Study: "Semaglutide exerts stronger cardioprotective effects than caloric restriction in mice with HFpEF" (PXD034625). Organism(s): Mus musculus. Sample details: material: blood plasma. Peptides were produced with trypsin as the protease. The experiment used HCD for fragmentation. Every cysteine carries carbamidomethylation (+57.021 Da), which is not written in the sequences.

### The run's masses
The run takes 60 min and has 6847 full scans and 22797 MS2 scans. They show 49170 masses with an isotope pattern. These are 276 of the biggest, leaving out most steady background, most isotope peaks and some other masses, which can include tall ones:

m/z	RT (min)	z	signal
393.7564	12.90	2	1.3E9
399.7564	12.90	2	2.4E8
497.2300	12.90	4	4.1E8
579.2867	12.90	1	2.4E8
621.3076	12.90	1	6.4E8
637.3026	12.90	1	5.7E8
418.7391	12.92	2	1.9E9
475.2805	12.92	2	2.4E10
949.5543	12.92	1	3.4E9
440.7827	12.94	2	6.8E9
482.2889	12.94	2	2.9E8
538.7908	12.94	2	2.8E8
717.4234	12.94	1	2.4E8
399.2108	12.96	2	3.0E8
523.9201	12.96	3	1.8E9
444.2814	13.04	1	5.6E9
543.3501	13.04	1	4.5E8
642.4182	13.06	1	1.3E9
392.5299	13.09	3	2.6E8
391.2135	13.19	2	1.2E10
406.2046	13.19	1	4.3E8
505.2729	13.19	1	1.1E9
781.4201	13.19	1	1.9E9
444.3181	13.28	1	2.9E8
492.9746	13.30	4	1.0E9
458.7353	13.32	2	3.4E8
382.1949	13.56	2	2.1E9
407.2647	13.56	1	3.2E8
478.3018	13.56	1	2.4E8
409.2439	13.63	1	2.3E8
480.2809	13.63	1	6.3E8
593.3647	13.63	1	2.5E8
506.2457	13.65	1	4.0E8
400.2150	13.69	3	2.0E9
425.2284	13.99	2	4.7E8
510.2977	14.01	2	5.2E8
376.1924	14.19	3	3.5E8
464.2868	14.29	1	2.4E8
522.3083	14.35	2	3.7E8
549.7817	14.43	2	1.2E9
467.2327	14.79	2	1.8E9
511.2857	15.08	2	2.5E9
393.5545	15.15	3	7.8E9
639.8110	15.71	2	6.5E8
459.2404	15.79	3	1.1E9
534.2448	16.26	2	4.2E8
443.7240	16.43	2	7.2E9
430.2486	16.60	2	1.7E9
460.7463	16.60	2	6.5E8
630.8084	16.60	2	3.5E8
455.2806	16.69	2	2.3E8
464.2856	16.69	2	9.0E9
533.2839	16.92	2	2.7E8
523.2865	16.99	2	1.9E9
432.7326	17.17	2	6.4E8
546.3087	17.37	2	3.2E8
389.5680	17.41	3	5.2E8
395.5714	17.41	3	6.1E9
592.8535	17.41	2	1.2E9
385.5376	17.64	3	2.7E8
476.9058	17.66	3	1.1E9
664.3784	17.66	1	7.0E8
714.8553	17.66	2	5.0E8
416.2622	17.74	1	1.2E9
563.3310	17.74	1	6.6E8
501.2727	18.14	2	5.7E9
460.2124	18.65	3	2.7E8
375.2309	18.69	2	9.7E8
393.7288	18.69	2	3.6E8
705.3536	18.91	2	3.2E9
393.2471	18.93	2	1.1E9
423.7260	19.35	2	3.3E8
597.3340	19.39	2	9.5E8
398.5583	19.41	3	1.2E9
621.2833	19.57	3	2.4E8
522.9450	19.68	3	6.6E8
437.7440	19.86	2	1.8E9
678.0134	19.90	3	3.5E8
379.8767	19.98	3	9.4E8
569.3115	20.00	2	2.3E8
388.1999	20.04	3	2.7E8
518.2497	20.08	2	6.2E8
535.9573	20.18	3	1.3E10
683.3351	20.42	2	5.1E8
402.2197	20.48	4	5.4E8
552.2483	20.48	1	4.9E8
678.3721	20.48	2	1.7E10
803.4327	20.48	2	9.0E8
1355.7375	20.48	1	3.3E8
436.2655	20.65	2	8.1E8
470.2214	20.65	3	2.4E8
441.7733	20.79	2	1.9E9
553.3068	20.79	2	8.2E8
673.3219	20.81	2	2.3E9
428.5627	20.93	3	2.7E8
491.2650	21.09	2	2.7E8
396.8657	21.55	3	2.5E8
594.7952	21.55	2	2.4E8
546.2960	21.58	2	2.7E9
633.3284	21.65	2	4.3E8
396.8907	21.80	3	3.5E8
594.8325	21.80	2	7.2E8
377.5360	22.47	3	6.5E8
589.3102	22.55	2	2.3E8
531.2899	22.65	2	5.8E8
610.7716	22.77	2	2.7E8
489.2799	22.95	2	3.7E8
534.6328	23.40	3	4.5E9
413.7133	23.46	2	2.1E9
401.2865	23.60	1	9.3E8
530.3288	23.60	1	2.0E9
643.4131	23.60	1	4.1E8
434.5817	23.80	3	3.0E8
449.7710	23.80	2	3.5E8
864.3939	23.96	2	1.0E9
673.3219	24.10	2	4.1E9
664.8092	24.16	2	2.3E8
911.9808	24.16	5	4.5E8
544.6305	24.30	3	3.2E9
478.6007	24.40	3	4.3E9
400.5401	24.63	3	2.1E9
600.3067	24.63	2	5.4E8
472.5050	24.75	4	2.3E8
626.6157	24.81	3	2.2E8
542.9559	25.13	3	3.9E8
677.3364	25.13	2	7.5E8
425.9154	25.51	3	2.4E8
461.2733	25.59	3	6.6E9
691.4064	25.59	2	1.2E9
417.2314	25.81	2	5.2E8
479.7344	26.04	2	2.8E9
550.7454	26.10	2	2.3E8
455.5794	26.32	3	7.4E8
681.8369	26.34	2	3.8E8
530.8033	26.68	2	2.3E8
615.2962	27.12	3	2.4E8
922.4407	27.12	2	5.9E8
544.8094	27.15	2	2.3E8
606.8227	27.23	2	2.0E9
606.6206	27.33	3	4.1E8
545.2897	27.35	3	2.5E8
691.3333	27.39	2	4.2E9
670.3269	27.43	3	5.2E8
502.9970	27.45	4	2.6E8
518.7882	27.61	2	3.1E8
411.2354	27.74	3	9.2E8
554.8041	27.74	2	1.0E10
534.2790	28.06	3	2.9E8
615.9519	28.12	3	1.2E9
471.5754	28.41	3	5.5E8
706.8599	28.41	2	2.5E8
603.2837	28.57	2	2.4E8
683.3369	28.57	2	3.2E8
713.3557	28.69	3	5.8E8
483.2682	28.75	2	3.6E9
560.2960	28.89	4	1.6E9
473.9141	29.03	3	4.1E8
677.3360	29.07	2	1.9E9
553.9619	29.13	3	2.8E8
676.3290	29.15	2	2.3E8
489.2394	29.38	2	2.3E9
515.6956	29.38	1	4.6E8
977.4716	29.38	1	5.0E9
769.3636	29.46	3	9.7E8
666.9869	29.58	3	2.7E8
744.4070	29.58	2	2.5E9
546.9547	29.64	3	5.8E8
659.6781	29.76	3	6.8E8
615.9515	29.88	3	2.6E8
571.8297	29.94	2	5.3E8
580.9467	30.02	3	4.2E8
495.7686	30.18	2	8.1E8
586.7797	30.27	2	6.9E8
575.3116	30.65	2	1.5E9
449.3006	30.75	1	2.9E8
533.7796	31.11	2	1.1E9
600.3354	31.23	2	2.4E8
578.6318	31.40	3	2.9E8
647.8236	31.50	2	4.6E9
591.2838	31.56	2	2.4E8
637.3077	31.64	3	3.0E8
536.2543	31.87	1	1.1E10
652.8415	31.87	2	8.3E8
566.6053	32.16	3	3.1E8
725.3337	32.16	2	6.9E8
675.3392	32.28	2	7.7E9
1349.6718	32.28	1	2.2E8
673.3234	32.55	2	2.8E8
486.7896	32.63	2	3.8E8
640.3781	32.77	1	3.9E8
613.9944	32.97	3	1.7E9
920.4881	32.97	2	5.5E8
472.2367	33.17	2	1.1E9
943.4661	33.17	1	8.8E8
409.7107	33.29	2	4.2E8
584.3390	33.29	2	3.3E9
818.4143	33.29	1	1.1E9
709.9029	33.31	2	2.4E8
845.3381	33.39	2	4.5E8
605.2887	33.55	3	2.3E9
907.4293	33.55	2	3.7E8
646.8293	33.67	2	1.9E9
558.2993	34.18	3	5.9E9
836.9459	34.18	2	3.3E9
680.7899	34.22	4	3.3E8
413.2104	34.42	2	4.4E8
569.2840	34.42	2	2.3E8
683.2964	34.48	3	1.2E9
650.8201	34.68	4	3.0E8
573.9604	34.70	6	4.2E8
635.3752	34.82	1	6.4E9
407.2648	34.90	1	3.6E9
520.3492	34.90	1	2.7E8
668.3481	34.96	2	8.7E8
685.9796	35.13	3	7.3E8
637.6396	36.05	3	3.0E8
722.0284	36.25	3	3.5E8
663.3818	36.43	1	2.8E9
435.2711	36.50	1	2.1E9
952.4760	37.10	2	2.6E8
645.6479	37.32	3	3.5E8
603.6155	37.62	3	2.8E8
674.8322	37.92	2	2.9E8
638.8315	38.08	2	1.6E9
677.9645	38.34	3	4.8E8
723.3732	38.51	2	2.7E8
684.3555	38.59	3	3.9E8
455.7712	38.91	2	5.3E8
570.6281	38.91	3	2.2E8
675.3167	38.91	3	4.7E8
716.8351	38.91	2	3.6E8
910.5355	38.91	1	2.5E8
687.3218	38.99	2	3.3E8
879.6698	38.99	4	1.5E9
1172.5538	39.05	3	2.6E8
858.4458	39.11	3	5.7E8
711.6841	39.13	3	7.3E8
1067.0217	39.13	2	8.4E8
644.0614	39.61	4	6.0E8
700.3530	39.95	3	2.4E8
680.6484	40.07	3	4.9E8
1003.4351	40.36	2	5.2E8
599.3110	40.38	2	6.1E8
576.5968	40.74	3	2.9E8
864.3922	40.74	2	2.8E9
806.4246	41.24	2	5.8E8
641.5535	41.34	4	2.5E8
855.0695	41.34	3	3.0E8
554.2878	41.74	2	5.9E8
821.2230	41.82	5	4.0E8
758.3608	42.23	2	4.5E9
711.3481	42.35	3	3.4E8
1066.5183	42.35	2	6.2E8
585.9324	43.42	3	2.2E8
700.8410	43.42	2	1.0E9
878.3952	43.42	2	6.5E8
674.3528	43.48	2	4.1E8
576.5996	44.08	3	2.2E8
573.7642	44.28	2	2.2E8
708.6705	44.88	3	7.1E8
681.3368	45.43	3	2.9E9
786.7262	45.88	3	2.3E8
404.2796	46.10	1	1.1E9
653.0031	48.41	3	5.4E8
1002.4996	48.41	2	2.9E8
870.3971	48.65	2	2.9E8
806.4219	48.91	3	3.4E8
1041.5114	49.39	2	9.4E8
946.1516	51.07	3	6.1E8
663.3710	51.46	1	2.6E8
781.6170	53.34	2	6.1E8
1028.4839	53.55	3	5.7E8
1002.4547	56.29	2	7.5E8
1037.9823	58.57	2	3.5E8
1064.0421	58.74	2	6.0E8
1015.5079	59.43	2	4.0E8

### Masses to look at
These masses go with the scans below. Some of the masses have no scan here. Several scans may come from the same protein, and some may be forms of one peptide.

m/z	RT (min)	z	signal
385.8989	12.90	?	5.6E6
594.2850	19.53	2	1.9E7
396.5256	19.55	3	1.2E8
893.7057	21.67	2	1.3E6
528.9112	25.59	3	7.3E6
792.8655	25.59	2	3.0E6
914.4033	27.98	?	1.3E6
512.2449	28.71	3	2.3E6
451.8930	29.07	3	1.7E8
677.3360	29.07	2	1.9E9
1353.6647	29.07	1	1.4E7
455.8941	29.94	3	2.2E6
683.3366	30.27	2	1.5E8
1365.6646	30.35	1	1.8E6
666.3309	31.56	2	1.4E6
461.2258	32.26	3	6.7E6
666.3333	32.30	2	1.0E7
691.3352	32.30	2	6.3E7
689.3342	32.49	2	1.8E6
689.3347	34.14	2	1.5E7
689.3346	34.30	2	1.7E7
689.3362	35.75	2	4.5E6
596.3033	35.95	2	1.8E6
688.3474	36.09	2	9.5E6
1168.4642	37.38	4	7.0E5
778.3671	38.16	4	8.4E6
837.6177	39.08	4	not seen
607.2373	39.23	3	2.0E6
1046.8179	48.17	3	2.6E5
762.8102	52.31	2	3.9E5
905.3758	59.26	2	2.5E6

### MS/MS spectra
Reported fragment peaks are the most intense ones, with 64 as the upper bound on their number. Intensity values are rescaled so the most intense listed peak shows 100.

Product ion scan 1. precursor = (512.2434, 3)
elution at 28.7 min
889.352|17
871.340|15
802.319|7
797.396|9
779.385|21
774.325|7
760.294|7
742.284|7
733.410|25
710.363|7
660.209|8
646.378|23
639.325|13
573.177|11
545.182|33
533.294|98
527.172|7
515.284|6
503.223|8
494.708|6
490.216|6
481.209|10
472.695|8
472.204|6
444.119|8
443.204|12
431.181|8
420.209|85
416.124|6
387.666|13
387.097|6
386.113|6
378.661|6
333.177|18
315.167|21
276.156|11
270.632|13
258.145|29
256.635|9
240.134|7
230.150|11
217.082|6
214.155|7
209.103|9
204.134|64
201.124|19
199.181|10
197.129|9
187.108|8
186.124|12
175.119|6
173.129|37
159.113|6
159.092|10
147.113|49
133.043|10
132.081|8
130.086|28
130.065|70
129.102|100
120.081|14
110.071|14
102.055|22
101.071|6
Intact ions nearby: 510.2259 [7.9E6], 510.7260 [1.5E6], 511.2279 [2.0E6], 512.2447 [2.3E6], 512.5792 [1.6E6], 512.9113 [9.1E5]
Peaks accounted for:
E immonium 102.055
y1-H2O 129.102
y1-NH3 130.086
C(cam) immonium 133.043
y1 147.113
W immonium 159.092
internal SI-CO 173.129
y2-H2O 186.124
y2-NH3 187.108
internal SI 201.124
y2 204.134
internal SE 217.082
b2 230.150
y5-H2O^2+ 258.145
y3-H2O 315.167
y3 333.177
internal CD[Dehydrated]E 387.097
y4 420.209
y5-H2O 515.284
y5 533.294
internal CD[Dehydrated]EW 573.177
y6 646.378
y7 733.410
a6 774.325
b6 802.319
b7-H2O 871.340
b7 889.352
Candidates, best first: {"TKCD[Dehydrated]EWSIISEGK": 0.65, "TKCDE[Dehydrated]WSIISEGK": 0.20}
Protein: Serotransferrin (Tf, Q921I1)

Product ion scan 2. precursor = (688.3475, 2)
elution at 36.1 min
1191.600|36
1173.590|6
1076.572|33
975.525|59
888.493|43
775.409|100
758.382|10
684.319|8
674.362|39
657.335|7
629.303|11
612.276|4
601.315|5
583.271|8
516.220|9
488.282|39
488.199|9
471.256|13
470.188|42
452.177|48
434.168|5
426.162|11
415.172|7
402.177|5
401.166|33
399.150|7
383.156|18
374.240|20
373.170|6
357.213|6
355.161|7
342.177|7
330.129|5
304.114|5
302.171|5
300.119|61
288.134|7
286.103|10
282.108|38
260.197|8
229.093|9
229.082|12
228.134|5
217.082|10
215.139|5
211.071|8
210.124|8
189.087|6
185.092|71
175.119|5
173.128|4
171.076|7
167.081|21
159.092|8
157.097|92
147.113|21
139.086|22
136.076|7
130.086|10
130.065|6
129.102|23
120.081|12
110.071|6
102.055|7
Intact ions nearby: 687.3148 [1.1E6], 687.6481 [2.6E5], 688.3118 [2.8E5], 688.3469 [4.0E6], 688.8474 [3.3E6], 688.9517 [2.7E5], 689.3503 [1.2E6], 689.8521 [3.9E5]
Peaks accounted for:
y1-H2O 129.102
y1-NH3 130.086
y1 147.113
a2 157.097
W immonium 159.092
b2-H2O 167.081
internal TS-H2O 171.076
b2 185.092
internal TS 189.087
internal IT 215.139
internal DT 217.082
internal NL 228.134
internal NN 229.093
y2 260.197
b3-H2O 282.108
internal SDT-H2O 286.103
internal TW 288.134
b3 300.119
internal TSI 302.171
internal SDT 304.114
internal NNL 342.177
y3-NH3 357.213
a4 373.170
y3 374.240
b4-H2O 383.156
b4 401.166
internal TWN 402.177
internal WNN 415.172
b5-H2O 470.188
y4-NH3 471.256
b5 488.199
y4 488.282
internal TWNN 516.220
b6-H2O 583.271
y5-NH3 657.335
y5 674.362
b7-H2O 684.319
y6-NH3 758.382
y6 775.409
y7 888.493
y8 975.525
y9 1076.572
y10-H2O 1173.590
y10 1191.600
Candidates, best first: {"[Delta:H(2)C(2)]-ASDTSITWNNLK": 0.90}
Protein: Serotransferrin (Tf, Q921I1)

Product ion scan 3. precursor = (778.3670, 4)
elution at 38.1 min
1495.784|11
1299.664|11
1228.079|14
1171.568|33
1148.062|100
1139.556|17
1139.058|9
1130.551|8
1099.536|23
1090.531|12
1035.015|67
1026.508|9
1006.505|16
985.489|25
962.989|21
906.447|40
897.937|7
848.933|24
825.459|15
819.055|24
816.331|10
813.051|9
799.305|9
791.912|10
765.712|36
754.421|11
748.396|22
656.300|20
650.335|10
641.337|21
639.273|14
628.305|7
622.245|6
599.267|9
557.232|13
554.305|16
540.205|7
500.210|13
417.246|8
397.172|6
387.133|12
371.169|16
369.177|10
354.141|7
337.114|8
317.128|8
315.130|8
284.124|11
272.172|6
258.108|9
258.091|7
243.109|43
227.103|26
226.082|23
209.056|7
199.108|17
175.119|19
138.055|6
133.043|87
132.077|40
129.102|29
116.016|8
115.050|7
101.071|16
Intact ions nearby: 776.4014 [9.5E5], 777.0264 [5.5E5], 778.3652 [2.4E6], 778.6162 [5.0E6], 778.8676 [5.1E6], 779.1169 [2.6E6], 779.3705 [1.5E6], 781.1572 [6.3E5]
Peaks accounted for:
Q immonium 101.071
C(cam) immonium 133.043
y1 175.119
internal PE-CO 199.108
b2-NH3 226.082
internal PE 227.103
b2 243.109
internal CP 258.091
internal QE 258.108
internal PEG 284.124
internal QEG 315.130
internal GVC 317.128
b3-NH3 354.141
b3 371.169
internal CPE 387.133
y3 417.246
b4 500.210
b5-NH3 540.205
y4 554.305
b5 557.232
internal PEGSID 599.267
a6 628.305
b6-NH3 639.273
y5 641.337
y10^2+ 650.335
b6 656.300
y12^2+ 748.396
y6 754.421
y20^3+ 765.712
y13^2+ 791.912
b7-NH3 799.305
b7 816.331
y21^3+ 819.055
y7 825.459
y14^2+ 848.933
y15-NH3^2+ 897.937
y15^2+ 906.447
y16^2+ 962.989
y8 985.489
y17^2+ 1006.505
y18-NH3^2+ 1026.508
y18^2+ 1035.015
y19-H2O^2+ 1090.531
y19^2+ 1099.536
y20-H2O^2+ 1139.058
y20-NH3^2+ 1139.556
y20^2+ 1148.062
y9 1171.568
y21^2+ 1228.079
y10 1299.664
y12 1495.784
Candidates, best first: {"NQQEGVCPEGSIDNSPVKWCALSHLER": 0.99}
Protein: Serotransferrin (Tf, Q921I1)

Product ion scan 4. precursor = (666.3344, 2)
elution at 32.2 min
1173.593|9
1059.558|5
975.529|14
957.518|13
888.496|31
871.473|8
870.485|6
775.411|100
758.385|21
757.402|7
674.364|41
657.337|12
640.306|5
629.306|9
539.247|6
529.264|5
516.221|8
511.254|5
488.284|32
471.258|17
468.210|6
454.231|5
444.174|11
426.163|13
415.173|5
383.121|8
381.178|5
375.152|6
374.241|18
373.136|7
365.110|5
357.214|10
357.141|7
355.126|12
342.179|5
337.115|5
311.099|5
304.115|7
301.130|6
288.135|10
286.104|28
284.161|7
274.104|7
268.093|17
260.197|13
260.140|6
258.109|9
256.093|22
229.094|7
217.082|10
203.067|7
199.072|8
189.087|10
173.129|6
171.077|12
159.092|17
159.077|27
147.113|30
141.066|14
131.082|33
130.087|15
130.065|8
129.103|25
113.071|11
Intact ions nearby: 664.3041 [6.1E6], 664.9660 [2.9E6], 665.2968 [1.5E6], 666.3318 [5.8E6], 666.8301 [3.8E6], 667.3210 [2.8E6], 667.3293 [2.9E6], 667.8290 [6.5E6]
Relative to scan 2, this peptide measures about 44.03 Da lighter. Recurring here: scan 2's y1, y2, y3, y4, y5, y6 and y7. Shifted by that mass: scan 2's b5 to 444.174.
Peaks accounted for:
y1-H2O 129.103
y1-NH3 130.087
a2 131.082
b2-H2O 141.066
y1 147.113
b2 159.077
W immonium 159.092
internal TS[Dehydrated] 171.077
internal DT-CO 189.087
internal DT-H2O 199.072
internal SD 203.067
internal DT 217.082
internal NN 229.094
b3-H2O 256.093
internal TW-CO 260.140
y2 260.197
internal DTS[Dehydrated]-H2O 268.093
b3 274.104
internal TS[Dehydrated]I 284.161
internal DTS[Dehydrated] 286.104
internal TW 288.135
internal WN 301.130
internal SDT 304.115
internal NNL 342.179
b4-H2O 357.141
y3-NH3 357.214
internal SDTS[Dehydrated] 373.136
y3 374.241
b4 375.152
internal WNN 415.173
b5-H2O 426.163
b5 444.174
y4-NH3 471.258
y4 488.284
internal TWNN 516.221
b6-H2O 539.247
y5 674.364
y6-H2O 757.402
y6-NH3 758.385
y6 775.411
y7-H2O 870.485
y7-NH3 871.473
y7 888.496
y8 957.518
y10 1173.593
Candidates, best first: {"ASDTS[Dehydrated]ITWNNLK": 0.80, "ASDT[Dehydrated]SITWNNLK": 0.10}
Protein: Serotransferrin (Tf, Q921I1)

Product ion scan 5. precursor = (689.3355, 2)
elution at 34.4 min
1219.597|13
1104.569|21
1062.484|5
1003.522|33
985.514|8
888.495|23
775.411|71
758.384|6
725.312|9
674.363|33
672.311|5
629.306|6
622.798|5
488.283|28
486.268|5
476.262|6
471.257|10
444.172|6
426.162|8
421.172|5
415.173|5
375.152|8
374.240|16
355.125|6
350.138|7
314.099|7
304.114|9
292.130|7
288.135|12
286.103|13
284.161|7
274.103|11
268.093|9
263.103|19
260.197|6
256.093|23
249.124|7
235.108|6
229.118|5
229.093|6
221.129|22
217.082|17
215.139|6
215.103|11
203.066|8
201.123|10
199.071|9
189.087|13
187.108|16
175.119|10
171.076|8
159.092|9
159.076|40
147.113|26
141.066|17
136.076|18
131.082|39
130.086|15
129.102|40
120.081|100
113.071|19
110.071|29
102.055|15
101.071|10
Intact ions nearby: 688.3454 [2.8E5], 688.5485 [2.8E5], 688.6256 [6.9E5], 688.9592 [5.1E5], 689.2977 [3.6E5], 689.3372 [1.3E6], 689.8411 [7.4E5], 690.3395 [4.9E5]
Against scan 2, the neutral mass is about 1.98 Da heavier. Recurring here: that scan's y1, y2, y3, y4, y5, y6 and y7.
Peaks accounted for:
y1-H2O 129.102
y1-NH3 130.086
a2 131.082
b2-H2O 141.066
y1 147.113
b2 159.076
W immonium 159.092
internal DT-CO 189.087
internal DT-H2O 199.071
internal S[Formyl]I-CO 201.123
internal SD 203.066
internal IT 215.139
internal DT 217.082
internal NN 229.093
internal S[Formyl]I 229.118
b3-H2O 256.093
y2 260.197
b3 274.103
internal SDT-H2O 286.103
internal TW 288.135
internal SDT 304.114
y3 374.240
b4 375.152
internal WNN 415.173
y4-NH3 471.257
y4 488.283
y5 674.363
y6-NH3 758.384
y6 775.411
y7 888.495
y8-H2O 985.514
y8 1003.522
y9 1104.569
y10 1219.597
Candidates, best first: {"ASDTS[Formyl]ITWNNLK": 0.90}
Protein: Serotransferrin (Tf, Q921I1)

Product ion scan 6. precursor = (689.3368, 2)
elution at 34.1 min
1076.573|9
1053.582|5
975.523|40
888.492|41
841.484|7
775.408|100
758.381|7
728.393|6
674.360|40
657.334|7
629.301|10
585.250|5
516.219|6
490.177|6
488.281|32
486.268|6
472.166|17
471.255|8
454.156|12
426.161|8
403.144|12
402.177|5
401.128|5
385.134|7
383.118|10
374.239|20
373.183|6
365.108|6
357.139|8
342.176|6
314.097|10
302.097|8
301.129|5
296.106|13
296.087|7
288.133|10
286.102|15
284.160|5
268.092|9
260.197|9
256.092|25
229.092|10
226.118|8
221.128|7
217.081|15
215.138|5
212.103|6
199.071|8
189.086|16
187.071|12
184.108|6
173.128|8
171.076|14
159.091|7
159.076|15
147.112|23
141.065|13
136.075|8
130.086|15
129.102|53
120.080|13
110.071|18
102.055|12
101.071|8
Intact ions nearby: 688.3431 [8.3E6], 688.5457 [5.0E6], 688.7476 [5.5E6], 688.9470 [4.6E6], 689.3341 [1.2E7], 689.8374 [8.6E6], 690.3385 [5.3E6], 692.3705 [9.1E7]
The same precursor as scan 5 and at about the same time. A modification may sit on another residue here, which would move the fragments between the two sites. Shared peaks include scan 5's y1, y2, y3, y4, y5, y6 and y7.
Peaks accounted for:
y1-H2O 129.102
y1-NH3 130.086
y1 147.112
a2 159.076
W immonium 159.091
internal TS-H2O 171.076
b2 187.071
internal TS 189.086
internal DT-H2O 199.071
internal IT 215.138
internal DT 217.081
internal NN 229.092
y2 260.197
internal TW 288.133
internal WN 301.129
b3 302.097
internal NNL 342.176
y3 374.239
b4-H2O 385.134
internal TWN 402.177
b4 403.144
y4-NH3 471.255
b5-H2O 472.166
y4 488.281
b5 490.177
internal TWNN 516.219
b6-H2O 585.250
y5-NH3 657.334
y5 674.360
y6-NH3 758.381
y6 775.408
y7 888.492
y8 975.523
y9 1076.573
Candidates, best first: {"[Formyl]-ASDTSITWNNLK": 0.80, "AS[Formyl]DTSITWNNLK": 0.05}
Protein: Serotransferrin (Tf, Q921I1)

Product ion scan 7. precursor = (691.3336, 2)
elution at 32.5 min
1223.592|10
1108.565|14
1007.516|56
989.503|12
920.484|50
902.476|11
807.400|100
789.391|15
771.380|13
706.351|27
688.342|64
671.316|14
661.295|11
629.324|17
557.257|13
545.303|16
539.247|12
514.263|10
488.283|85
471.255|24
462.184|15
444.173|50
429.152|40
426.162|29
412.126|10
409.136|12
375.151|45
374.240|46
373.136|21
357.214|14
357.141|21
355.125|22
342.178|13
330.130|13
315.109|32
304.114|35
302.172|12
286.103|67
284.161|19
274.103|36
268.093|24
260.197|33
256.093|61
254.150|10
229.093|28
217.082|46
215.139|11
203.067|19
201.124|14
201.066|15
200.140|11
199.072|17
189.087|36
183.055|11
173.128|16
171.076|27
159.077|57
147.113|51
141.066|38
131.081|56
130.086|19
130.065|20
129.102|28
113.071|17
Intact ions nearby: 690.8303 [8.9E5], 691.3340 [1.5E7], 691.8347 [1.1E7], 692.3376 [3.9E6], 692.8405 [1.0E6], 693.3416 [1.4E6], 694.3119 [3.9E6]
Against scan 5, the neutral mass is about 4.00 Da heavier. Recurring here: that scan's b2, b3, b4, y1, y2, y3 and y4. Moved by the same mass: scan 5's y8 to 1007.516, y9 to 1108.565, y10 to 1223.592.
Peaks accounted for:
y1-H2O 129.102
y1-NH3 130.086
a2 131.081
b2-H2O 141.066
y1 147.113
b2 159.077
internal TS-H2O 171.076
internal SI-CO 173.128
internal TS 189.087
internal DT-H2O 199.072
internal SI 201.124
internal SD 203.067
internal IT 215.139
internal DT 217.082
internal NN 229.093
b3-H2O 256.093
y2 260.197
b3 274.103
internal TSI-H2O 284.161
internal SDT-H2O 286.103
internal TSI 302.172
internal SDT 304.114
internal NNL 342.178
b4-H2O 357.141
y3-NH3 357.214
y3 374.240
b4 375.151
b5-H2O 444.173
b5 462.184
y4-NH3 471.255
y4 488.283
b6-H2O 557.257
y5 706.351
y6-H2O 789.391
y6 807.400
y7-H2O 902.476
y7 920.484
y8-H2O 989.503
y8 1007.516
y9 1108.565
y10 1223.592
Candidates, best first: {"ASDTSITW[Dioxidation]NNLK": 0.90}
Protein: Serotransferrin (Tf, Q921I1)

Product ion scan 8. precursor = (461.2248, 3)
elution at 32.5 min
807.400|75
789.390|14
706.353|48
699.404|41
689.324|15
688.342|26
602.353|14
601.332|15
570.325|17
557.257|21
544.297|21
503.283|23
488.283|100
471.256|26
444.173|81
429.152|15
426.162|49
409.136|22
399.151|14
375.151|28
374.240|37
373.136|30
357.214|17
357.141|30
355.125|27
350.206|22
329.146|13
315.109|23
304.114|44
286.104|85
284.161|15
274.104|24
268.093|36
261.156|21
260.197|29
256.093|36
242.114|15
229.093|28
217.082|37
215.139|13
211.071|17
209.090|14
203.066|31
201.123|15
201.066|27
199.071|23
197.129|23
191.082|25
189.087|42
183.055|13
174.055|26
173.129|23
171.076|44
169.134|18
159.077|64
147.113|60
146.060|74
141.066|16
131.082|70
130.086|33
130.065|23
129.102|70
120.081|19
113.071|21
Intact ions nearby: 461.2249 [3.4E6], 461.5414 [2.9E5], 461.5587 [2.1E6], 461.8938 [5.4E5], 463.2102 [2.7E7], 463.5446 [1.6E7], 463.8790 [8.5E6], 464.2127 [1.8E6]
Same neutral mass as scan 7, at another charge and at about the same time. The peaks in common include scan 7's b3, b4, y1, y2, y3, y4, y5 and y6.
Peaks accounted for:
y1-H2O 129.102
y1-NH3 130.086
a2 131.082
b2-H2O 141.066
y1 147.113
b2 159.077
internal TS-H2O 171.076
internal SI-CO 173.129
internal TS 189.087
internal IT-H2O 197.129
internal DT-H2O 199.071
internal SI 201.123
internal SD 203.066
internal IT 215.139
internal DT 217.082
internal NN 229.093
b3-H2O 256.093
y2 260.197
b3 274.104
internal SDT-H2O 286.104
internal SDT 304.114
b4-H2O 357.141
y3-NH3 357.214
y3 374.240
b4 375.151
b5-H2O 444.173
y4-NH3 471.256
y4 488.283
b6-H2O 557.257
y5-NH3 689.324
y5 706.353
y6-H2O 789.390
y6 807.400
Candidates, best first: {"ASDTSITW[Dioxidation]NNLK": 0.90}
Protein: Serotransferrin (Tf, Q921I1)

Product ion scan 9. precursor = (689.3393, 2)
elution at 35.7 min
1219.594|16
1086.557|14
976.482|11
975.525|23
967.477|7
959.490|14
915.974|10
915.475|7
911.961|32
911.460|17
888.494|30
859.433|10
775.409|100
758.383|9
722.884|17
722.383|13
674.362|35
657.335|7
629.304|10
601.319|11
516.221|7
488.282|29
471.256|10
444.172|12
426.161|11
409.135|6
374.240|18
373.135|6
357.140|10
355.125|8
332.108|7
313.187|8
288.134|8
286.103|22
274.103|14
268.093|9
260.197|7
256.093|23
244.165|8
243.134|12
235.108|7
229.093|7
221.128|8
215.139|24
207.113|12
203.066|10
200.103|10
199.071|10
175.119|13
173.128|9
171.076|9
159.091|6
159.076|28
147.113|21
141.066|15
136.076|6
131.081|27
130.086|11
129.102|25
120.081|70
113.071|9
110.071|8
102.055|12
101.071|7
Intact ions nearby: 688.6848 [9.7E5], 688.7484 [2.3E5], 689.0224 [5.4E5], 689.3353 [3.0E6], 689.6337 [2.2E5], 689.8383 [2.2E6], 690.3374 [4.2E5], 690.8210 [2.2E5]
The same precursor as scan 5. A modification may sit on another residue here, which would move the fragments between the two sites. Recurring here: scan 5's y1, y2, y3, y4, y5, y6, y7 and y10.
Peaks accounted for:
y1-H2O 129.102
y1-NH3 130.086
a2 131.081
b2-H2O 141.066
y1 147.113
b2 159.076
W immonium 159.091
internal SD 203.066
internal IT 215.139
internal NN 229.093
b3-H2O 256.093
y2 260.197
b3 274.103
internal TW 288.134
internal SDT[Formyl] 332.108
y3 374.240
y4-NH3 471.256
y4 488.282
internal TWNN 516.221
y5-NH3 657.335
y5 674.362
y6-NH3 758.383
y6 775.409
y7 888.494
y8 975.525
y9-H2O 1086.557
y10 1219.594
Candidates, best first: {"ASDT[Formyl]SITWNNLK": 0.60, "ASDTS[Formyl]ITWNNLK": 0.30}
Protein: Serotransferrin (Tf, Q921I1)

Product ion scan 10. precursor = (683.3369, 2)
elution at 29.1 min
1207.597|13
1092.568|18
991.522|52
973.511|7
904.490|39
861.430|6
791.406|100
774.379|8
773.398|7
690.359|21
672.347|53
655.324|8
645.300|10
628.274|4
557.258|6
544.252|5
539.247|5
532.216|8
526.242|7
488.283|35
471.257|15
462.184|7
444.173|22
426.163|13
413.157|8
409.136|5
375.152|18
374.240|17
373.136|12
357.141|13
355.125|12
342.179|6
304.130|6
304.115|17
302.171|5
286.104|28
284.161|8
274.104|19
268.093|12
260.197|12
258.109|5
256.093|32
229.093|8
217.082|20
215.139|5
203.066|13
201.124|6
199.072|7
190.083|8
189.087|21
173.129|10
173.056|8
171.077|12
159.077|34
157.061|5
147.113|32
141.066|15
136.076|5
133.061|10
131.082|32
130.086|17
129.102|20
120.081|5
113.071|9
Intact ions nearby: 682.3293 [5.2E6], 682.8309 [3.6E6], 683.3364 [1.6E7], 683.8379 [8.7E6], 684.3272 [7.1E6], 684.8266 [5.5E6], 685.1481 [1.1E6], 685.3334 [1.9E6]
Relative to scan 2, the neutral mass is about 10.02 Da lighter. Shared peaks include scan 2's y1, y2, y3 and y4.
Peaks accounted for:
y1-H2O 129.102
y1-NH3 130.086
a2 131.082
b2-H2O 141.066
y1 147.113
b2 159.077
internal TS-H2O 171.077
internal SI-CO 173.129
internal TS 189.087
internal DT-H2O 199.072
internal SI 201.124
internal SD 203.066
internal IT 215.139
internal DT 217.082
internal NN 229.093
b3-H2O 256.093
y2 260.197
b3 274.104
internal TSI-H2O 284.161
internal SDT-H2O 286.104
internal TSI 302.171
internal SDT 304.115
internal TW[Oxidation] 304.130
internal NNL 342.179
b4-H2O 357.141
y3 374.240
b4 375.152
b5-H2O 444.173
b5 462.184
y4-NH3 471.257
y4 488.283
internal TW[Oxidation]NN 532.216
internal W[Oxidation]NNL 544.252
b6-H2O 557.258
y5 690.359
y6-H2O 773.398
y6-NH3 774.379
y6 791.406
y7 904.490
y8-H2O 973.511
y8 991.522
y9 1092.568
y10 1207.597
Candidates, best first: {"ASDTSITW[Oxidation]NNLK": 0.90}
Protein: Serotransferrin (Tf, Q921I1)

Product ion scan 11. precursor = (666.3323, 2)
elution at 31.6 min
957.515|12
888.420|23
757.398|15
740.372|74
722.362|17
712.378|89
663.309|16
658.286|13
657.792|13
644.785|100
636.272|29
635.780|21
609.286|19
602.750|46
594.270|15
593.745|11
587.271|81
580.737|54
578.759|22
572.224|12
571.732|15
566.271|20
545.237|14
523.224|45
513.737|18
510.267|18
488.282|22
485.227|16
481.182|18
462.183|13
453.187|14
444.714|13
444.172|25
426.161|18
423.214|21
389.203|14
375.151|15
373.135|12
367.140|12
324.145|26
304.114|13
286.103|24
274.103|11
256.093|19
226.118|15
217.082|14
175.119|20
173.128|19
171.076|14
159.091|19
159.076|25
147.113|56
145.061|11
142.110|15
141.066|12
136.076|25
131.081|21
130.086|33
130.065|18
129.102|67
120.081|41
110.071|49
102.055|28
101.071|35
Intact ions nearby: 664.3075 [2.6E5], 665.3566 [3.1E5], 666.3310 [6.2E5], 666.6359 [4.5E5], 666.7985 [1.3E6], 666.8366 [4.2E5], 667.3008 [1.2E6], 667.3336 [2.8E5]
Compared with scan 10, this peptide measures about 34.01 Da lighter. Recurring here: that scan's b2, b3, b4, b5, y1 and y4. Moved by the same mass: scan 10's y6 to 757.398, y8 to 957.515.
Peaks accounted for:
y1-H2O 129.102
y1-NH3 130.086
a2 131.081
b2-H2O 141.066
y1 147.113
b2 159.076
W immonium 159.091
b3-H2O 256.093
b3 274.103
internal SDT-H2O 286.103
internal SDT 304.114
b4 375.151
b5-H2O 444.172
b5 462.183
y4 488.282
y6-NH3 740.372
y6 757.398
y8 957.515
Candidates, best first: {"ASDTSIT[Dehydrated]WNNLK": 0.85}
Protein: Serotransferrin (Tf, Q921I1)

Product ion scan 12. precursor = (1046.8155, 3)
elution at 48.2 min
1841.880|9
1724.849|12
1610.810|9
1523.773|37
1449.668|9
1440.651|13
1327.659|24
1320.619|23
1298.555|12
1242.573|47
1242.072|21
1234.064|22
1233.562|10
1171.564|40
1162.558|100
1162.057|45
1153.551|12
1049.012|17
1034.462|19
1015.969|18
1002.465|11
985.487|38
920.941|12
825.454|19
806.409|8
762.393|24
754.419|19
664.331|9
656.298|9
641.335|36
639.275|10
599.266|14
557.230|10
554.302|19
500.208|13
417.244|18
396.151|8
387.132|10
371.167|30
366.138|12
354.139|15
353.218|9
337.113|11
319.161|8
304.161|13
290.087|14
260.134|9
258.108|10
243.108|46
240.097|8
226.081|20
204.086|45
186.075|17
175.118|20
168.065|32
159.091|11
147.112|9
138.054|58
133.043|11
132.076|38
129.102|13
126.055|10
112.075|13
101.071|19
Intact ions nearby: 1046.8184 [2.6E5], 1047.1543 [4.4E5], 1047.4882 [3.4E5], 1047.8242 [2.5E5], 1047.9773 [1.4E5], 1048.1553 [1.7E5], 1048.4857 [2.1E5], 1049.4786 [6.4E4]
Compared with scan 3, the neutral mass is about 27.99 Da heavier. Recurring here: that scan's y1, y3, y4, y5, y6, y7, y8 and y9. Shifted by that mass, divided by the ion's charge: scan 3's y10 to 1327.659, y10^2+ to 664.331, y12 to 1523.773, y12^2+ to 762.393, y18^2+ to 1049.012.
Peaks accounted for:
Q immonium 101.071
C(cam) immonium 133.043
W immonium 159.091
y1 175.118
b2-NH3 226.081
internal QE-H2O 240.097
b2 243.108
internal QE 258.108
y2 304.161
internal PVK[Formyl] 353.218
b3-NH3 354.139
b3 371.167
internal CPE 387.132
y3 417.244
b4 500.208
y4 554.302
b5 557.230
internal PEGSID 599.266
b6-NH3 639.275
y5 641.335
b6 656.298
y10^2+ 664.331
y6 754.419
y12^2+ 762.393
y7 825.454
y8 985.487
y18^2+ 1049.012
y9-H2O 1153.551
y20^2+ 1162.057
y20^2+ isotope 1162.558
y9 1171.564
y21-NH3^2+ 1233.562
y21-NH3^2+ isotope 1234.064
y21^2+ 1242.072
y21^2+ isotope 1242.573
y10 1327.659
y12 1523.773
y13 1610.810
y14 1724.849
Candidates, best first: {"NQQEGVCPEGSIDNSPVK[Formyl]WCALSHLER": 0.90}
Protein: Serotransferrin (Tf, Q921I1)

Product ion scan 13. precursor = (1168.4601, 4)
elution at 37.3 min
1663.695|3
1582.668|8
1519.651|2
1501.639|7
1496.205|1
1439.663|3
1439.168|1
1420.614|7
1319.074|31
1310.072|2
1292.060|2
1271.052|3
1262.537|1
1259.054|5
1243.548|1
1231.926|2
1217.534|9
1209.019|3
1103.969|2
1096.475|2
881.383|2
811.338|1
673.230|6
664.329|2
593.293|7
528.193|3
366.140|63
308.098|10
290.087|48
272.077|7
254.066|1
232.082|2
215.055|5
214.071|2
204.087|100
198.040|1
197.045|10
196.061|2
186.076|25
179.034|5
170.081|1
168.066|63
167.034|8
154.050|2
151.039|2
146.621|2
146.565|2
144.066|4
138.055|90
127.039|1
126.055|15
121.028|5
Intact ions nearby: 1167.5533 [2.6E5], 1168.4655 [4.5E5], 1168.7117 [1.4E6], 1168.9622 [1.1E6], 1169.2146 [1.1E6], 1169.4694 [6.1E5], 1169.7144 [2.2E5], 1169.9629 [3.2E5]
Peaks accounted for:
oxonium HexNAc fragment 138.055
oxonium HexNAc fragment 144.066
oxonium HexNAc-2H2O 168.066
oxonium HexNAc-H2O 186.076
oxonium HexNAc 204.087
oxonium NeuGc-H2O 290.087
oxonium NeuGc 308.098
oxonium HexHexNAc 366.140
oxonium Hex2HexNAc 528.193
y5 593.293
y6 664.329
y8 881.383
y10 1096.475
y18^2+ 1103.969
Y0^2+ 1217.534
y11 1243.548
Y1^2+ 1319.074
Y2^2+ 1420.614
y13-H2O 1501.639
y13 1519.651
Y4^2+ 1582.668
Y5^2+ 1663.695
Candidates, best first: {"IN[Glycan:HexNAc4Hex5NeuGc2]HCKFDEFFSQGCAPGYEK": 0.90}
Protein: Serotransferrin (Tf, Q921I1)

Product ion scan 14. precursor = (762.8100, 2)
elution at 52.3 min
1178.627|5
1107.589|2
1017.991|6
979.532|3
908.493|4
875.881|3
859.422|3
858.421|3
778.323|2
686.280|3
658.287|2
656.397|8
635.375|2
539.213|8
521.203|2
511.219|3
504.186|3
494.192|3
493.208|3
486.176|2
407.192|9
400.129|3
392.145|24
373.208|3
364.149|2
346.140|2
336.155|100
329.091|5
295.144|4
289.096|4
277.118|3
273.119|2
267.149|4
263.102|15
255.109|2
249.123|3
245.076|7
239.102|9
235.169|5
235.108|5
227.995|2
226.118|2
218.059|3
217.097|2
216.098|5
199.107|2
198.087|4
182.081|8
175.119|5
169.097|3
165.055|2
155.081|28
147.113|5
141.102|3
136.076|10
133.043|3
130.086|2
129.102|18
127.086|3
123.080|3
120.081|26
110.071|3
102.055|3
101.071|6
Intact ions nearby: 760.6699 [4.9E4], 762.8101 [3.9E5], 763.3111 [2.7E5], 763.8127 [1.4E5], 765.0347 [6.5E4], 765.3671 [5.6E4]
Peaks accounted for:
Q immonium 101.071
E immonium 102.055
F immonium 120.081
internal PG-CO 127.086
C(cam) immonium 133.043
Y immonium 136.076
internal AP-CO 141.102
internal PG 155.081
internal AP 169.097
y1 182.081
internal SQ-H2O 198.087
internal SQ 216.098
internal GC 218.059
internal APG 226.118
a2 235.108
y2 239.102
internal DE 245.076
internal EF-CO 249.123
internal SQG-H2O 255.109
b2 263.102
internal FF-CO 267.149
internal SQG 273.119
internal EF 277.118
internal GCA 289.096
internal FF 295.144
y3 336.155
a3 364.149
b3 392.145
y4 407.192
a4 511.219
b4-H2O 521.203
b4 539.213
a5 658.287
b5 686.280
Candidates, best first: {"FDEFFSQGCAPGY": 0.99}
Protein: Serotransferrin (Tf, Q921I1)

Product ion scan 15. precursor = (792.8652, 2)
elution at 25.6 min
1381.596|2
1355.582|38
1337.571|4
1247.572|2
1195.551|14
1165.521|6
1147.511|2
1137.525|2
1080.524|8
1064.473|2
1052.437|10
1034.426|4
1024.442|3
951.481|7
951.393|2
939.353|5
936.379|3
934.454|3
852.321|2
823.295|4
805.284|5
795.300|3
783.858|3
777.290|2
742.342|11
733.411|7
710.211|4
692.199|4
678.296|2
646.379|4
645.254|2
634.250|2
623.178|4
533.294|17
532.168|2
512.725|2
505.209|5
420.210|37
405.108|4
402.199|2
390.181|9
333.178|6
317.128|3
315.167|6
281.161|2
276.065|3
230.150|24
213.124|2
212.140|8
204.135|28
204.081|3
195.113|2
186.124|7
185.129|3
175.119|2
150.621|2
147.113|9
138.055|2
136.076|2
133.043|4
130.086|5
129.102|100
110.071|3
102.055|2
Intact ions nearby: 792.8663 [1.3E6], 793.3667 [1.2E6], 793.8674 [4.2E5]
Peaks accounted for:
E immonium 102.055
y1-H2O 129.102
y1-NH3 130.086
C(cam) immonium 133.043
y1 147.113
y2-H2O 186.124
y2 204.135
b2-H2O 212.140
b2-NH3 213.124
b2 230.150
internal CD 276.065
y3-H2O 315.167
y3 333.178
b3 390.181
y4-H2O 402.199
internal CDE 405.108
y4 420.210
b4 505.209
y5 533.294
internal CDEW[Dioxidation] 623.178
b5 634.250
y6 646.379
y11^2+ 678.296
y7 733.411
y12^2+ 742.342
parent-H2O^2+ 783.858
b6 852.321
y8-NH3 934.454
b7 939.353
y8 951.481
a8 1024.442
b8-H2O 1034.426
b8 1052.437
y9 1080.524
a9 1137.525
b9-H2O 1147.511
b9 1165.521
y10 1195.551
y11-H2O 1337.571
y11 1355.582
b11 1381.596
Candidates, best first: {"TKCDEW[Dioxidation]SIISEGK": 0.90}
Protein: Serotransferrin (Tf, Q921I1)

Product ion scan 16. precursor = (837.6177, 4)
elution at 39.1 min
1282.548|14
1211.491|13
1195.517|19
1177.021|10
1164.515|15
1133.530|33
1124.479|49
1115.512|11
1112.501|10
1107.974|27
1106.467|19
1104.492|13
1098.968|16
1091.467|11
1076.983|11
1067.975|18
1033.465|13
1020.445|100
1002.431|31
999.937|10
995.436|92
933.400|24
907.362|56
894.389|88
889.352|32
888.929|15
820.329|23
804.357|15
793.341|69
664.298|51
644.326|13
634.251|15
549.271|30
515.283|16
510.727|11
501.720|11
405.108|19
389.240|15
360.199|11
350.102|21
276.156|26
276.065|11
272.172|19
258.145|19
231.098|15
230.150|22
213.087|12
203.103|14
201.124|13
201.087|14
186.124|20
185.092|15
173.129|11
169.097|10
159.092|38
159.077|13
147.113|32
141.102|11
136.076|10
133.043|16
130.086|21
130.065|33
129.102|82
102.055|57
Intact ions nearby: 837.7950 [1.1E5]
Against scan 15, this peptide measures about 1762.73 Da heavier. Shared peaks include scan 15's b2, b5 and y1.
Peaks accounted for:
E immonium 102.055
y1-H2O 129.102
y1-NH3 130.086
C(cam) immonium 133.043
y1 147.113
internal SA 159.077
W immonium 159.092
internal SI-CO 173.129
internal TT-H2O 185.092
internal GK 186.124
internal AE 201.087
internal SI 201.124
internal TT 203.103
internal ET-H2O 213.087
b2 230.150
internal ET 231.098
y2-H2O 258.145
internal CD 276.065
y2 276.156
y3 389.240
internal CDE 405.108
b8-H2O^2+ 501.720
b8^2+ 510.727
y4 549.271
b5 634.251
y5 664.298
y6 793.341
b6 820.329
b15^2+ 888.929
b7-H2O 889.352
y7 894.389
b7 907.362
y8 995.436
y17^2+ 999.937
b8-H2O 1002.431
b8 1020.445
b17^2+ 1033.465
b18-H2O^2+ 1067.975
b18^2+ 1076.983
y19-H2O^2+ 1098.968
y9-H2O 1106.467
y19^2+ 1107.974
b19^2+ 1112.501
b9-H2O 1115.512
y9 1124.479
b9 1133.530
y20^2+ 1164.515
b20^2+ 1177.021
y10 1195.517
y11 1282.548
Candidates, best first: {"TKCDEWSIISEGKIECESAETTEDCIEK": 0.99}
Protein: Serotransferrin (Tf, Q921I1)

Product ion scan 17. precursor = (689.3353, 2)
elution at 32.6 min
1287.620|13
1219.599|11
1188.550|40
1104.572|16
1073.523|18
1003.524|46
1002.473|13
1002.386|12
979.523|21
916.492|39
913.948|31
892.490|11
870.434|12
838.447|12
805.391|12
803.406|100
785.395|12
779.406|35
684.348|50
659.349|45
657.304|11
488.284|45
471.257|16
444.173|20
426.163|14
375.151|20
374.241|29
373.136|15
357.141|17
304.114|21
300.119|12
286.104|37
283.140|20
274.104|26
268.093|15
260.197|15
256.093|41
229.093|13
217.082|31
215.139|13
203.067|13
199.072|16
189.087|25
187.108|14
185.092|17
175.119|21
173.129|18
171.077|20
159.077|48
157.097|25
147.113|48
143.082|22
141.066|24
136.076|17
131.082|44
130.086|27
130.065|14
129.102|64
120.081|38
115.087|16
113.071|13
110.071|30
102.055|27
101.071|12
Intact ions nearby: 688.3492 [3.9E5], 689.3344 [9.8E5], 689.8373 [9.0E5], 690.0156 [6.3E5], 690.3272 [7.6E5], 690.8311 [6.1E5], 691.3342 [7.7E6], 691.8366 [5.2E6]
The same precursor as scan 5, but 2 min earlier. A modification may sit on another residue here, which would move the fragments between the two sites. Recurring here: that scan's b4, y1, y2, y3, y4, y8, y9 and y10.
Peaks accounted for:
y1-H2O 129.102
y1-NH3 130.086
a2 131.082
b2-H2O 141.066
y1 147.113
b2 159.077
internal TS-H2O 171.077
internal TS 189.087
internal DT-H2O 199.072
internal SD 203.067
internal DT 217.082
internal NN 229.093
b3-H2O 256.093
y2 260.197
b3 274.104
internal SDT-H2O 286.104
internal SDT 304.114
b4-H2O 357.141
y3 374.241
b4 375.151
b5-H2O 444.173
y4-NH3 471.257
y4 488.284
y6-H2O 785.395
y6 803.406
y7 916.492
y8 1003.524
y9 1104.572
y10 1219.599
Candidates, best first: {"ASDTSIT[Formyl]WNNLK": 0.90}
Protein: Serotransferrin (Tf, Q921I1)

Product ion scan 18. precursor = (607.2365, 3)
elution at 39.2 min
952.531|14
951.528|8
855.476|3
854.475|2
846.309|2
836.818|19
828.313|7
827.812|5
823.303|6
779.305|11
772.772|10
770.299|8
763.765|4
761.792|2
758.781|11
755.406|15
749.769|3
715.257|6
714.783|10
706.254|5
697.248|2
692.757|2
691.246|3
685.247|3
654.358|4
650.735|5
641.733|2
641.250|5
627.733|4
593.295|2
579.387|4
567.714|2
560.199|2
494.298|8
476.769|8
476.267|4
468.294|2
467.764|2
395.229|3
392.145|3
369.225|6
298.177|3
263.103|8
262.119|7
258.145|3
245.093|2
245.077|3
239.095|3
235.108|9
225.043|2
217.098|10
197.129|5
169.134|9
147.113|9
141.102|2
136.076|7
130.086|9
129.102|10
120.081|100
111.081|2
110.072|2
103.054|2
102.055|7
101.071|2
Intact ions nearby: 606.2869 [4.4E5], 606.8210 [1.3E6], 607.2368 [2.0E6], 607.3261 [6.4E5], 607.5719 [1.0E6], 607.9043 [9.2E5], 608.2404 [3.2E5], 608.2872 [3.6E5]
Peaks accounted for: no ion series assigned
Candidates, best first: unassigned

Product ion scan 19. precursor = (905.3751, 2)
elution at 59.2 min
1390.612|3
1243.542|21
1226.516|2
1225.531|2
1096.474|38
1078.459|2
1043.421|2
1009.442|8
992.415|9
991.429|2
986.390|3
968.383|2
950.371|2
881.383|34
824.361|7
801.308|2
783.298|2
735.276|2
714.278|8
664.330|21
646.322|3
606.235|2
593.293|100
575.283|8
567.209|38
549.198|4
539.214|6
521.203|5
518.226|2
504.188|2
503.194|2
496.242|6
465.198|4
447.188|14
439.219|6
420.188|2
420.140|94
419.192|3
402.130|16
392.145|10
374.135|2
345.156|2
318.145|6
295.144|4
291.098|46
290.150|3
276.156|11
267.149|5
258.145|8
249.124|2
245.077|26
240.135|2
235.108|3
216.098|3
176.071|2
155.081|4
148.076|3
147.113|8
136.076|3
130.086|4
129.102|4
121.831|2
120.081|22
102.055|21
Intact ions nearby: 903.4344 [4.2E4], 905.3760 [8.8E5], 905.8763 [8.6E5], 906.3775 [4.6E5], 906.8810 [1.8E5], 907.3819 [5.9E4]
Peaks accounted for:
E immonium 102.055
F immonium 120.081
y1-H2O 129.102
y1-NH3 130.086
Y immonium 136.076
y1 147.113
a1 148.076
internal PG 155.081
b1 176.071
internal SQ 216.098
internal FS 235.108
internal DE 245.077
y2-H2O 258.145
internal FF-CO 267.149
y2 276.156
b2 291.098
internal FF 295.144
internal PGY 318.145
a3 392.145
b3-H2O 402.130
b3 420.140
internal FSQG 420.188
y3 439.219
internal PGYE 447.188
y4 496.242
a4 539.214
b4-H2O 549.198
b4 567.209
y5-H2O 575.283
y5 593.293
y6-H2O 646.322
y6 664.330
b5 714.278
b6-H2O 783.298
b6 801.308
y7 824.361
y8 881.383
b8-H2O 968.383
b8 986.390
y9-H2O 991.429
y9-NH3 992.415
y9 1009.442
y10-H2O 1078.459
y10 1096.474
y11-H2O 1225.531
y11-NH3 1226.516
y11 1243.542
y12 1390.612
Candidates, best first: {"[Formyl]-FDEFFSQGCAPGYEK": 0.85}
Protein: Serotransferrin (Tf, Q921I1)

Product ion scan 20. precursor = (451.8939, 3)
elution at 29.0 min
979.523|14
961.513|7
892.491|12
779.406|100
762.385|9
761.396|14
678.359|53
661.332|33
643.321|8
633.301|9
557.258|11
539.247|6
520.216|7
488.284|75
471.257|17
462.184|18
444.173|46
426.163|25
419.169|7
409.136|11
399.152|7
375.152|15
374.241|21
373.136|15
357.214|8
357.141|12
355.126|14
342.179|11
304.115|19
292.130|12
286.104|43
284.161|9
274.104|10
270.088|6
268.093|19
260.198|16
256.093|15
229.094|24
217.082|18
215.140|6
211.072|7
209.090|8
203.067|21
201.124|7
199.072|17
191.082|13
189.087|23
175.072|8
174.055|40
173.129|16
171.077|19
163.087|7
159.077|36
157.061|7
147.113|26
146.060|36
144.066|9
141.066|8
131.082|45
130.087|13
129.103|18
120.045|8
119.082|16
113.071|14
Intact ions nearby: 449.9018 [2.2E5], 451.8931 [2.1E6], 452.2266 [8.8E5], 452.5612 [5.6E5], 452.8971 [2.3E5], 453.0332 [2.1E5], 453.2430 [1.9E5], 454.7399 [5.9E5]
Against scan 10, the neutral mass is about 12.00 Da lighter. Recurring here: that scan's b2, b3, b4, b5, y1, y2, y3 and y4. Moved by the same mass: that scan's y5 to 678.359, y6 to 779.406, y7 to 892.491, y8 to 979.523.
Peaks accounted for:
y1-H2O 129.103
y1-NH3 130.087
a2 131.082
b2-H2O 141.066
y1 147.113
b2 159.077
internal TS-H2O 171.077
internal SI-CO 173.129
internal SD-CO 175.072
internal TS 189.087
internal DT-H2O 199.072
internal SI 201.124
internal SD 203.067
internal IT 215.140
internal DT 217.082
internal NN 229.094
b3-H2O 256.093
y2 260.198
b3 274.104
internal SDT-H2O 286.104
internal TW[Trp->Kynurenin] 292.130
internal SDT 304.115
internal NNL 342.179
b4-H2O 357.141
y3-NH3 357.214
y3 374.241
b4 375.152
internal W[Trp->Kynurenin]NN 419.169
b5-H2O 444.173
b5 462.184
y4-NH3 471.257
y4 488.284
internal TW[Trp->Kynurenin]NN 520.216
b6-H2O 557.258
y11-NH3^2+ 633.301
y5-NH3 661.332
y5 678.359
y6-H2O 761.396
y6-NH3 762.385
y6 779.406
y7 892.491
y8-H2O 961.513
y8 979.523
Candidates, best first: {"ASDTSITW[Trp->Kynurenin]NNLK": 0.90}
Protein: Serotransferrin (Tf, Q921I1)

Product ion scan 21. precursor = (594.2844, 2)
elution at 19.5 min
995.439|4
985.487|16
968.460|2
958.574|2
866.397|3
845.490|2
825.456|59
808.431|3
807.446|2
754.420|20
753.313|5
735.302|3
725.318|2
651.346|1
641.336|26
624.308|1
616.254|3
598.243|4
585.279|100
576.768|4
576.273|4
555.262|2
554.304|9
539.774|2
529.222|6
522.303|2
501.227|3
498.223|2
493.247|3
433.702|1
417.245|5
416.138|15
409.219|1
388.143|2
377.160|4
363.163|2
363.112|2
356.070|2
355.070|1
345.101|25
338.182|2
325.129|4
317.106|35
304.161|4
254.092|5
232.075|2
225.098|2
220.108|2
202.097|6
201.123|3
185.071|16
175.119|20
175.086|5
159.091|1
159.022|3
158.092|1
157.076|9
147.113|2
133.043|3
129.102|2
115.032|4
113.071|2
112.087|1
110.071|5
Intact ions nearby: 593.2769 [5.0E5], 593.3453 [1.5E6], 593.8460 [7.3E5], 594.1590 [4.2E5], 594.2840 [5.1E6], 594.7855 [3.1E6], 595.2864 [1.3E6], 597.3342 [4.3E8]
Relative to scan 3, the neutral mass is about 1922.88 Da lighter. Recurring here: that scan's y1, y3, y4, y5, y6, y7 and y8.
Peaks accounted for:
H immonium 110.071
R-NH3 immonium 112.087
C(cam) immonium 133.043
y1-NH3 158.092
W immonium 159.091
a1 175.086
y1 175.119
internal LS 201.123
internal SH 225.098
internal CA 232.075
y2 304.161
internal LSH 338.182
b2-H2O 345.101
b2 363.112
b6-H2O^2+ 377.160
internal ALSH 409.219
b3-H2O 416.138
y3 417.245
b7-H2O^2+ 433.702
y8^2+ 493.247
b8-H2O^2+ 498.223
b4-H2O 529.222
y4 554.304
parent-H2O^2+ 585.279
b5-H2O 616.254
y5-NH3 624.308
y5 641.336
b6-H2O 753.313
y6 754.420
y7-H2O 807.446
y7-NH3 808.431
y7 825.456
b7-H2O 866.397
y8-NH3 968.460
y8 985.487
b8-H2O 995.439
Candidates, best first: {"W[Oxidation]CALSHLER": 0.90}
Protein: Serotransferrin (Tf, Q921I1)

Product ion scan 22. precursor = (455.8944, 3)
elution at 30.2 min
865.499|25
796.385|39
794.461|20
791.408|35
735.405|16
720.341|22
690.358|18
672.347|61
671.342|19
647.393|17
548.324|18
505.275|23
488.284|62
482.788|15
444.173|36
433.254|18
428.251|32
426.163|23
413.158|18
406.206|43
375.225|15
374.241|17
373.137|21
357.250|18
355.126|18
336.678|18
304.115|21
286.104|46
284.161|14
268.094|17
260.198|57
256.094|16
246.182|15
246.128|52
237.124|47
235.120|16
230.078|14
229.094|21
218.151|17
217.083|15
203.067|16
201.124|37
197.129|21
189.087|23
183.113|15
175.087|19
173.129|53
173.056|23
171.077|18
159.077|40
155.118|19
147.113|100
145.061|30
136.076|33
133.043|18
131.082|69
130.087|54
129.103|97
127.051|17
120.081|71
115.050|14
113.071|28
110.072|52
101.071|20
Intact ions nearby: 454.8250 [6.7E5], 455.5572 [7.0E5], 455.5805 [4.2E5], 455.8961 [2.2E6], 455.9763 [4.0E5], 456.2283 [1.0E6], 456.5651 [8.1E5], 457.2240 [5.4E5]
The same neutral mass as scan 10, at another charge. The peaks in common include that scan's b2, y1, y2, y3, y4, y5 and y6.
Peaks accounted for:
y1-H2O 129.103
y1-NH3 130.087
a2 131.082
y1 147.113
b2 159.077
b3-H2O 256.094
y2 260.198
internal SDT-H2O 286.104
internal SDT 304.115
y3 374.241
b5-H2O 444.173
y4 488.284
y5 690.358
y6 791.408
Candidates, best first: {"ASDTSITW[Oxidation]NNLK": 0.90}
Protein: Serotransferrin (Tf, Q921I1)

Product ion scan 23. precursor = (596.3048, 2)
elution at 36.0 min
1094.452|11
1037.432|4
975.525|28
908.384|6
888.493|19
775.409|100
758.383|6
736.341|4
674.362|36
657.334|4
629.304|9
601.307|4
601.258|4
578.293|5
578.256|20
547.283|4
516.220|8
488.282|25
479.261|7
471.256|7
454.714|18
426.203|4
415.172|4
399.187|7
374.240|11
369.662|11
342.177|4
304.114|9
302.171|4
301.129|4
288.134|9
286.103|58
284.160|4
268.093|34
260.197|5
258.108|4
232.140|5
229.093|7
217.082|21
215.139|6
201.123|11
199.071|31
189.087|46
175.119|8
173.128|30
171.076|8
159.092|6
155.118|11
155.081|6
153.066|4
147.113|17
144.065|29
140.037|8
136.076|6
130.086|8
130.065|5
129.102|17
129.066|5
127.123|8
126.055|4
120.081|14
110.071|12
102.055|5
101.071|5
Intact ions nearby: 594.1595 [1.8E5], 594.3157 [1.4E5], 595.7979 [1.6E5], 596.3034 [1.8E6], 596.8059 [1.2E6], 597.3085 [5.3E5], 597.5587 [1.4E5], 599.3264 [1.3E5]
Relative to scan 20, the neutral mass is about 162.06 Da lighter. Shared peaks include that scan's y1, y2, y3 and y4.
Peaks accounted for:
y1-H2O 129.102
y1-NH3 130.086
y1 147.113
W immonium 159.092
internal SI-CO 173.128
a2 189.087
b2-H2O 199.071
internal SI 201.123
internal IT 215.139
b2 217.082
internal NN 229.093
y2 260.197
internal TSI-H2O 284.160
b3-H2O 286.103
internal TW 288.134
internal WN 301.129
internal TSI 302.171
b3 304.114
internal NNL 342.177
y3 374.240
b4-H2O 399.187
internal WNN 415.172
y4-NH3 471.256
y8-H2O^2+ 479.261
y4 488.282
internal TWNN 516.220
y5-NH3 657.334
y5 674.362
y6-NH3 758.383
y6 775.409
y7 888.493
y8 975.525
Candidates, best first: {"DTSITWNNLK": 0.99}
Protein: Serotransferrin (Tf, Q921I1)

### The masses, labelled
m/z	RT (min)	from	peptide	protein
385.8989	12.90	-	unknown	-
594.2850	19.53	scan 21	W[Oxidation]CALSHLER	Tf
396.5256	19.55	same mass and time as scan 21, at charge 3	W[Oxidation]CALSHLER	Tf
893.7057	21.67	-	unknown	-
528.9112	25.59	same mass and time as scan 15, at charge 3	TKCDEW[Dioxidation]SIISEGK	Tf
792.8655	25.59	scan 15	TKCDEW[Dioxidation]SIISEGK	Tf
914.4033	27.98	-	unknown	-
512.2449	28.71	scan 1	TKCD[Dehydrated]EWSIISEGK (site uncertain)	Tf
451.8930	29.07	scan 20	ASDTSITW[Trp->Kynurenin]NNLK	Tf
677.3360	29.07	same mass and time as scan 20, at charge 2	ASDTSITW[Trp->Kynurenin]NNLK	Tf
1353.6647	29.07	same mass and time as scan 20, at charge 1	ASDTSITW[Trp->Kynurenin]NNLK	Tf
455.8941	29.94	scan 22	ASDTSITW[Oxidation]NNLK	Tf
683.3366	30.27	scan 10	ASDTSITW[Oxidation]NNLK	Tf
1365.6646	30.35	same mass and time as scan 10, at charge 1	ASDTSITW[Oxidation]NNLK	Tf
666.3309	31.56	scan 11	ASDTSIT[Dehydrated]WNNLK	Tf
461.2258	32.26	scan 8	ASDTSITW[Dioxidation]NNLK	Tf
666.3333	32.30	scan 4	ASDTS[Dehydrated]ITWNNLK (site uncertain)	Tf
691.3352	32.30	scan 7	ASDTSITW[Dioxidation]NNLK	Tf
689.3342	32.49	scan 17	ASDTSIT[Formyl]WNNLK	Tf
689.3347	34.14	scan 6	[Formyl]-ASDTSITWNNLK (site uncertain)	Tf
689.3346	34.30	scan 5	ASDTS[Formyl]ITWNNLK	Tf
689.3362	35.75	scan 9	ASDT[Formyl]SITWNNLK (site uncertain)	Tf
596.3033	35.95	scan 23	DTSITWNNLK	Tf
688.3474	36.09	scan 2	[Delta:H(2)C(2)]-ASDTSITWNNLK	Tf
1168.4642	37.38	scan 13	IN[Glycan:HexNAc4Hex5NeuGc2]HCKFDEFFSQGCAPGYEK	Tf
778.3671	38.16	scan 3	NQQEGVCPEGSIDNSPVKWCALSHLER	Tf
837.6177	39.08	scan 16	TKCDEWSIISEGKIECESAETTEDCIEK	Tf
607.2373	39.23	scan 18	unknown	-
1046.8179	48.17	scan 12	NQQEGVCPEGSIDNSPVK[Formyl]WCALSHLER	Tf
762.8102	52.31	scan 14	FDEFFSQGCAPGY	Tf
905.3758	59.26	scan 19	[Formyl]-FDEFFSQGCAPGYEK	Tf

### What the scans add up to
- Scans 1, 2, 3, 4, 5, 6, 7, 8, 9, 10, 11, 12, 13, 14, 15, 16, 17, 19, 20, 21, 22 and 23: 9 peptides of Serotransferrin (Tf, Q921I1). These scans cover residues 344-398, 456-467 and 493-512 of its 697 residues.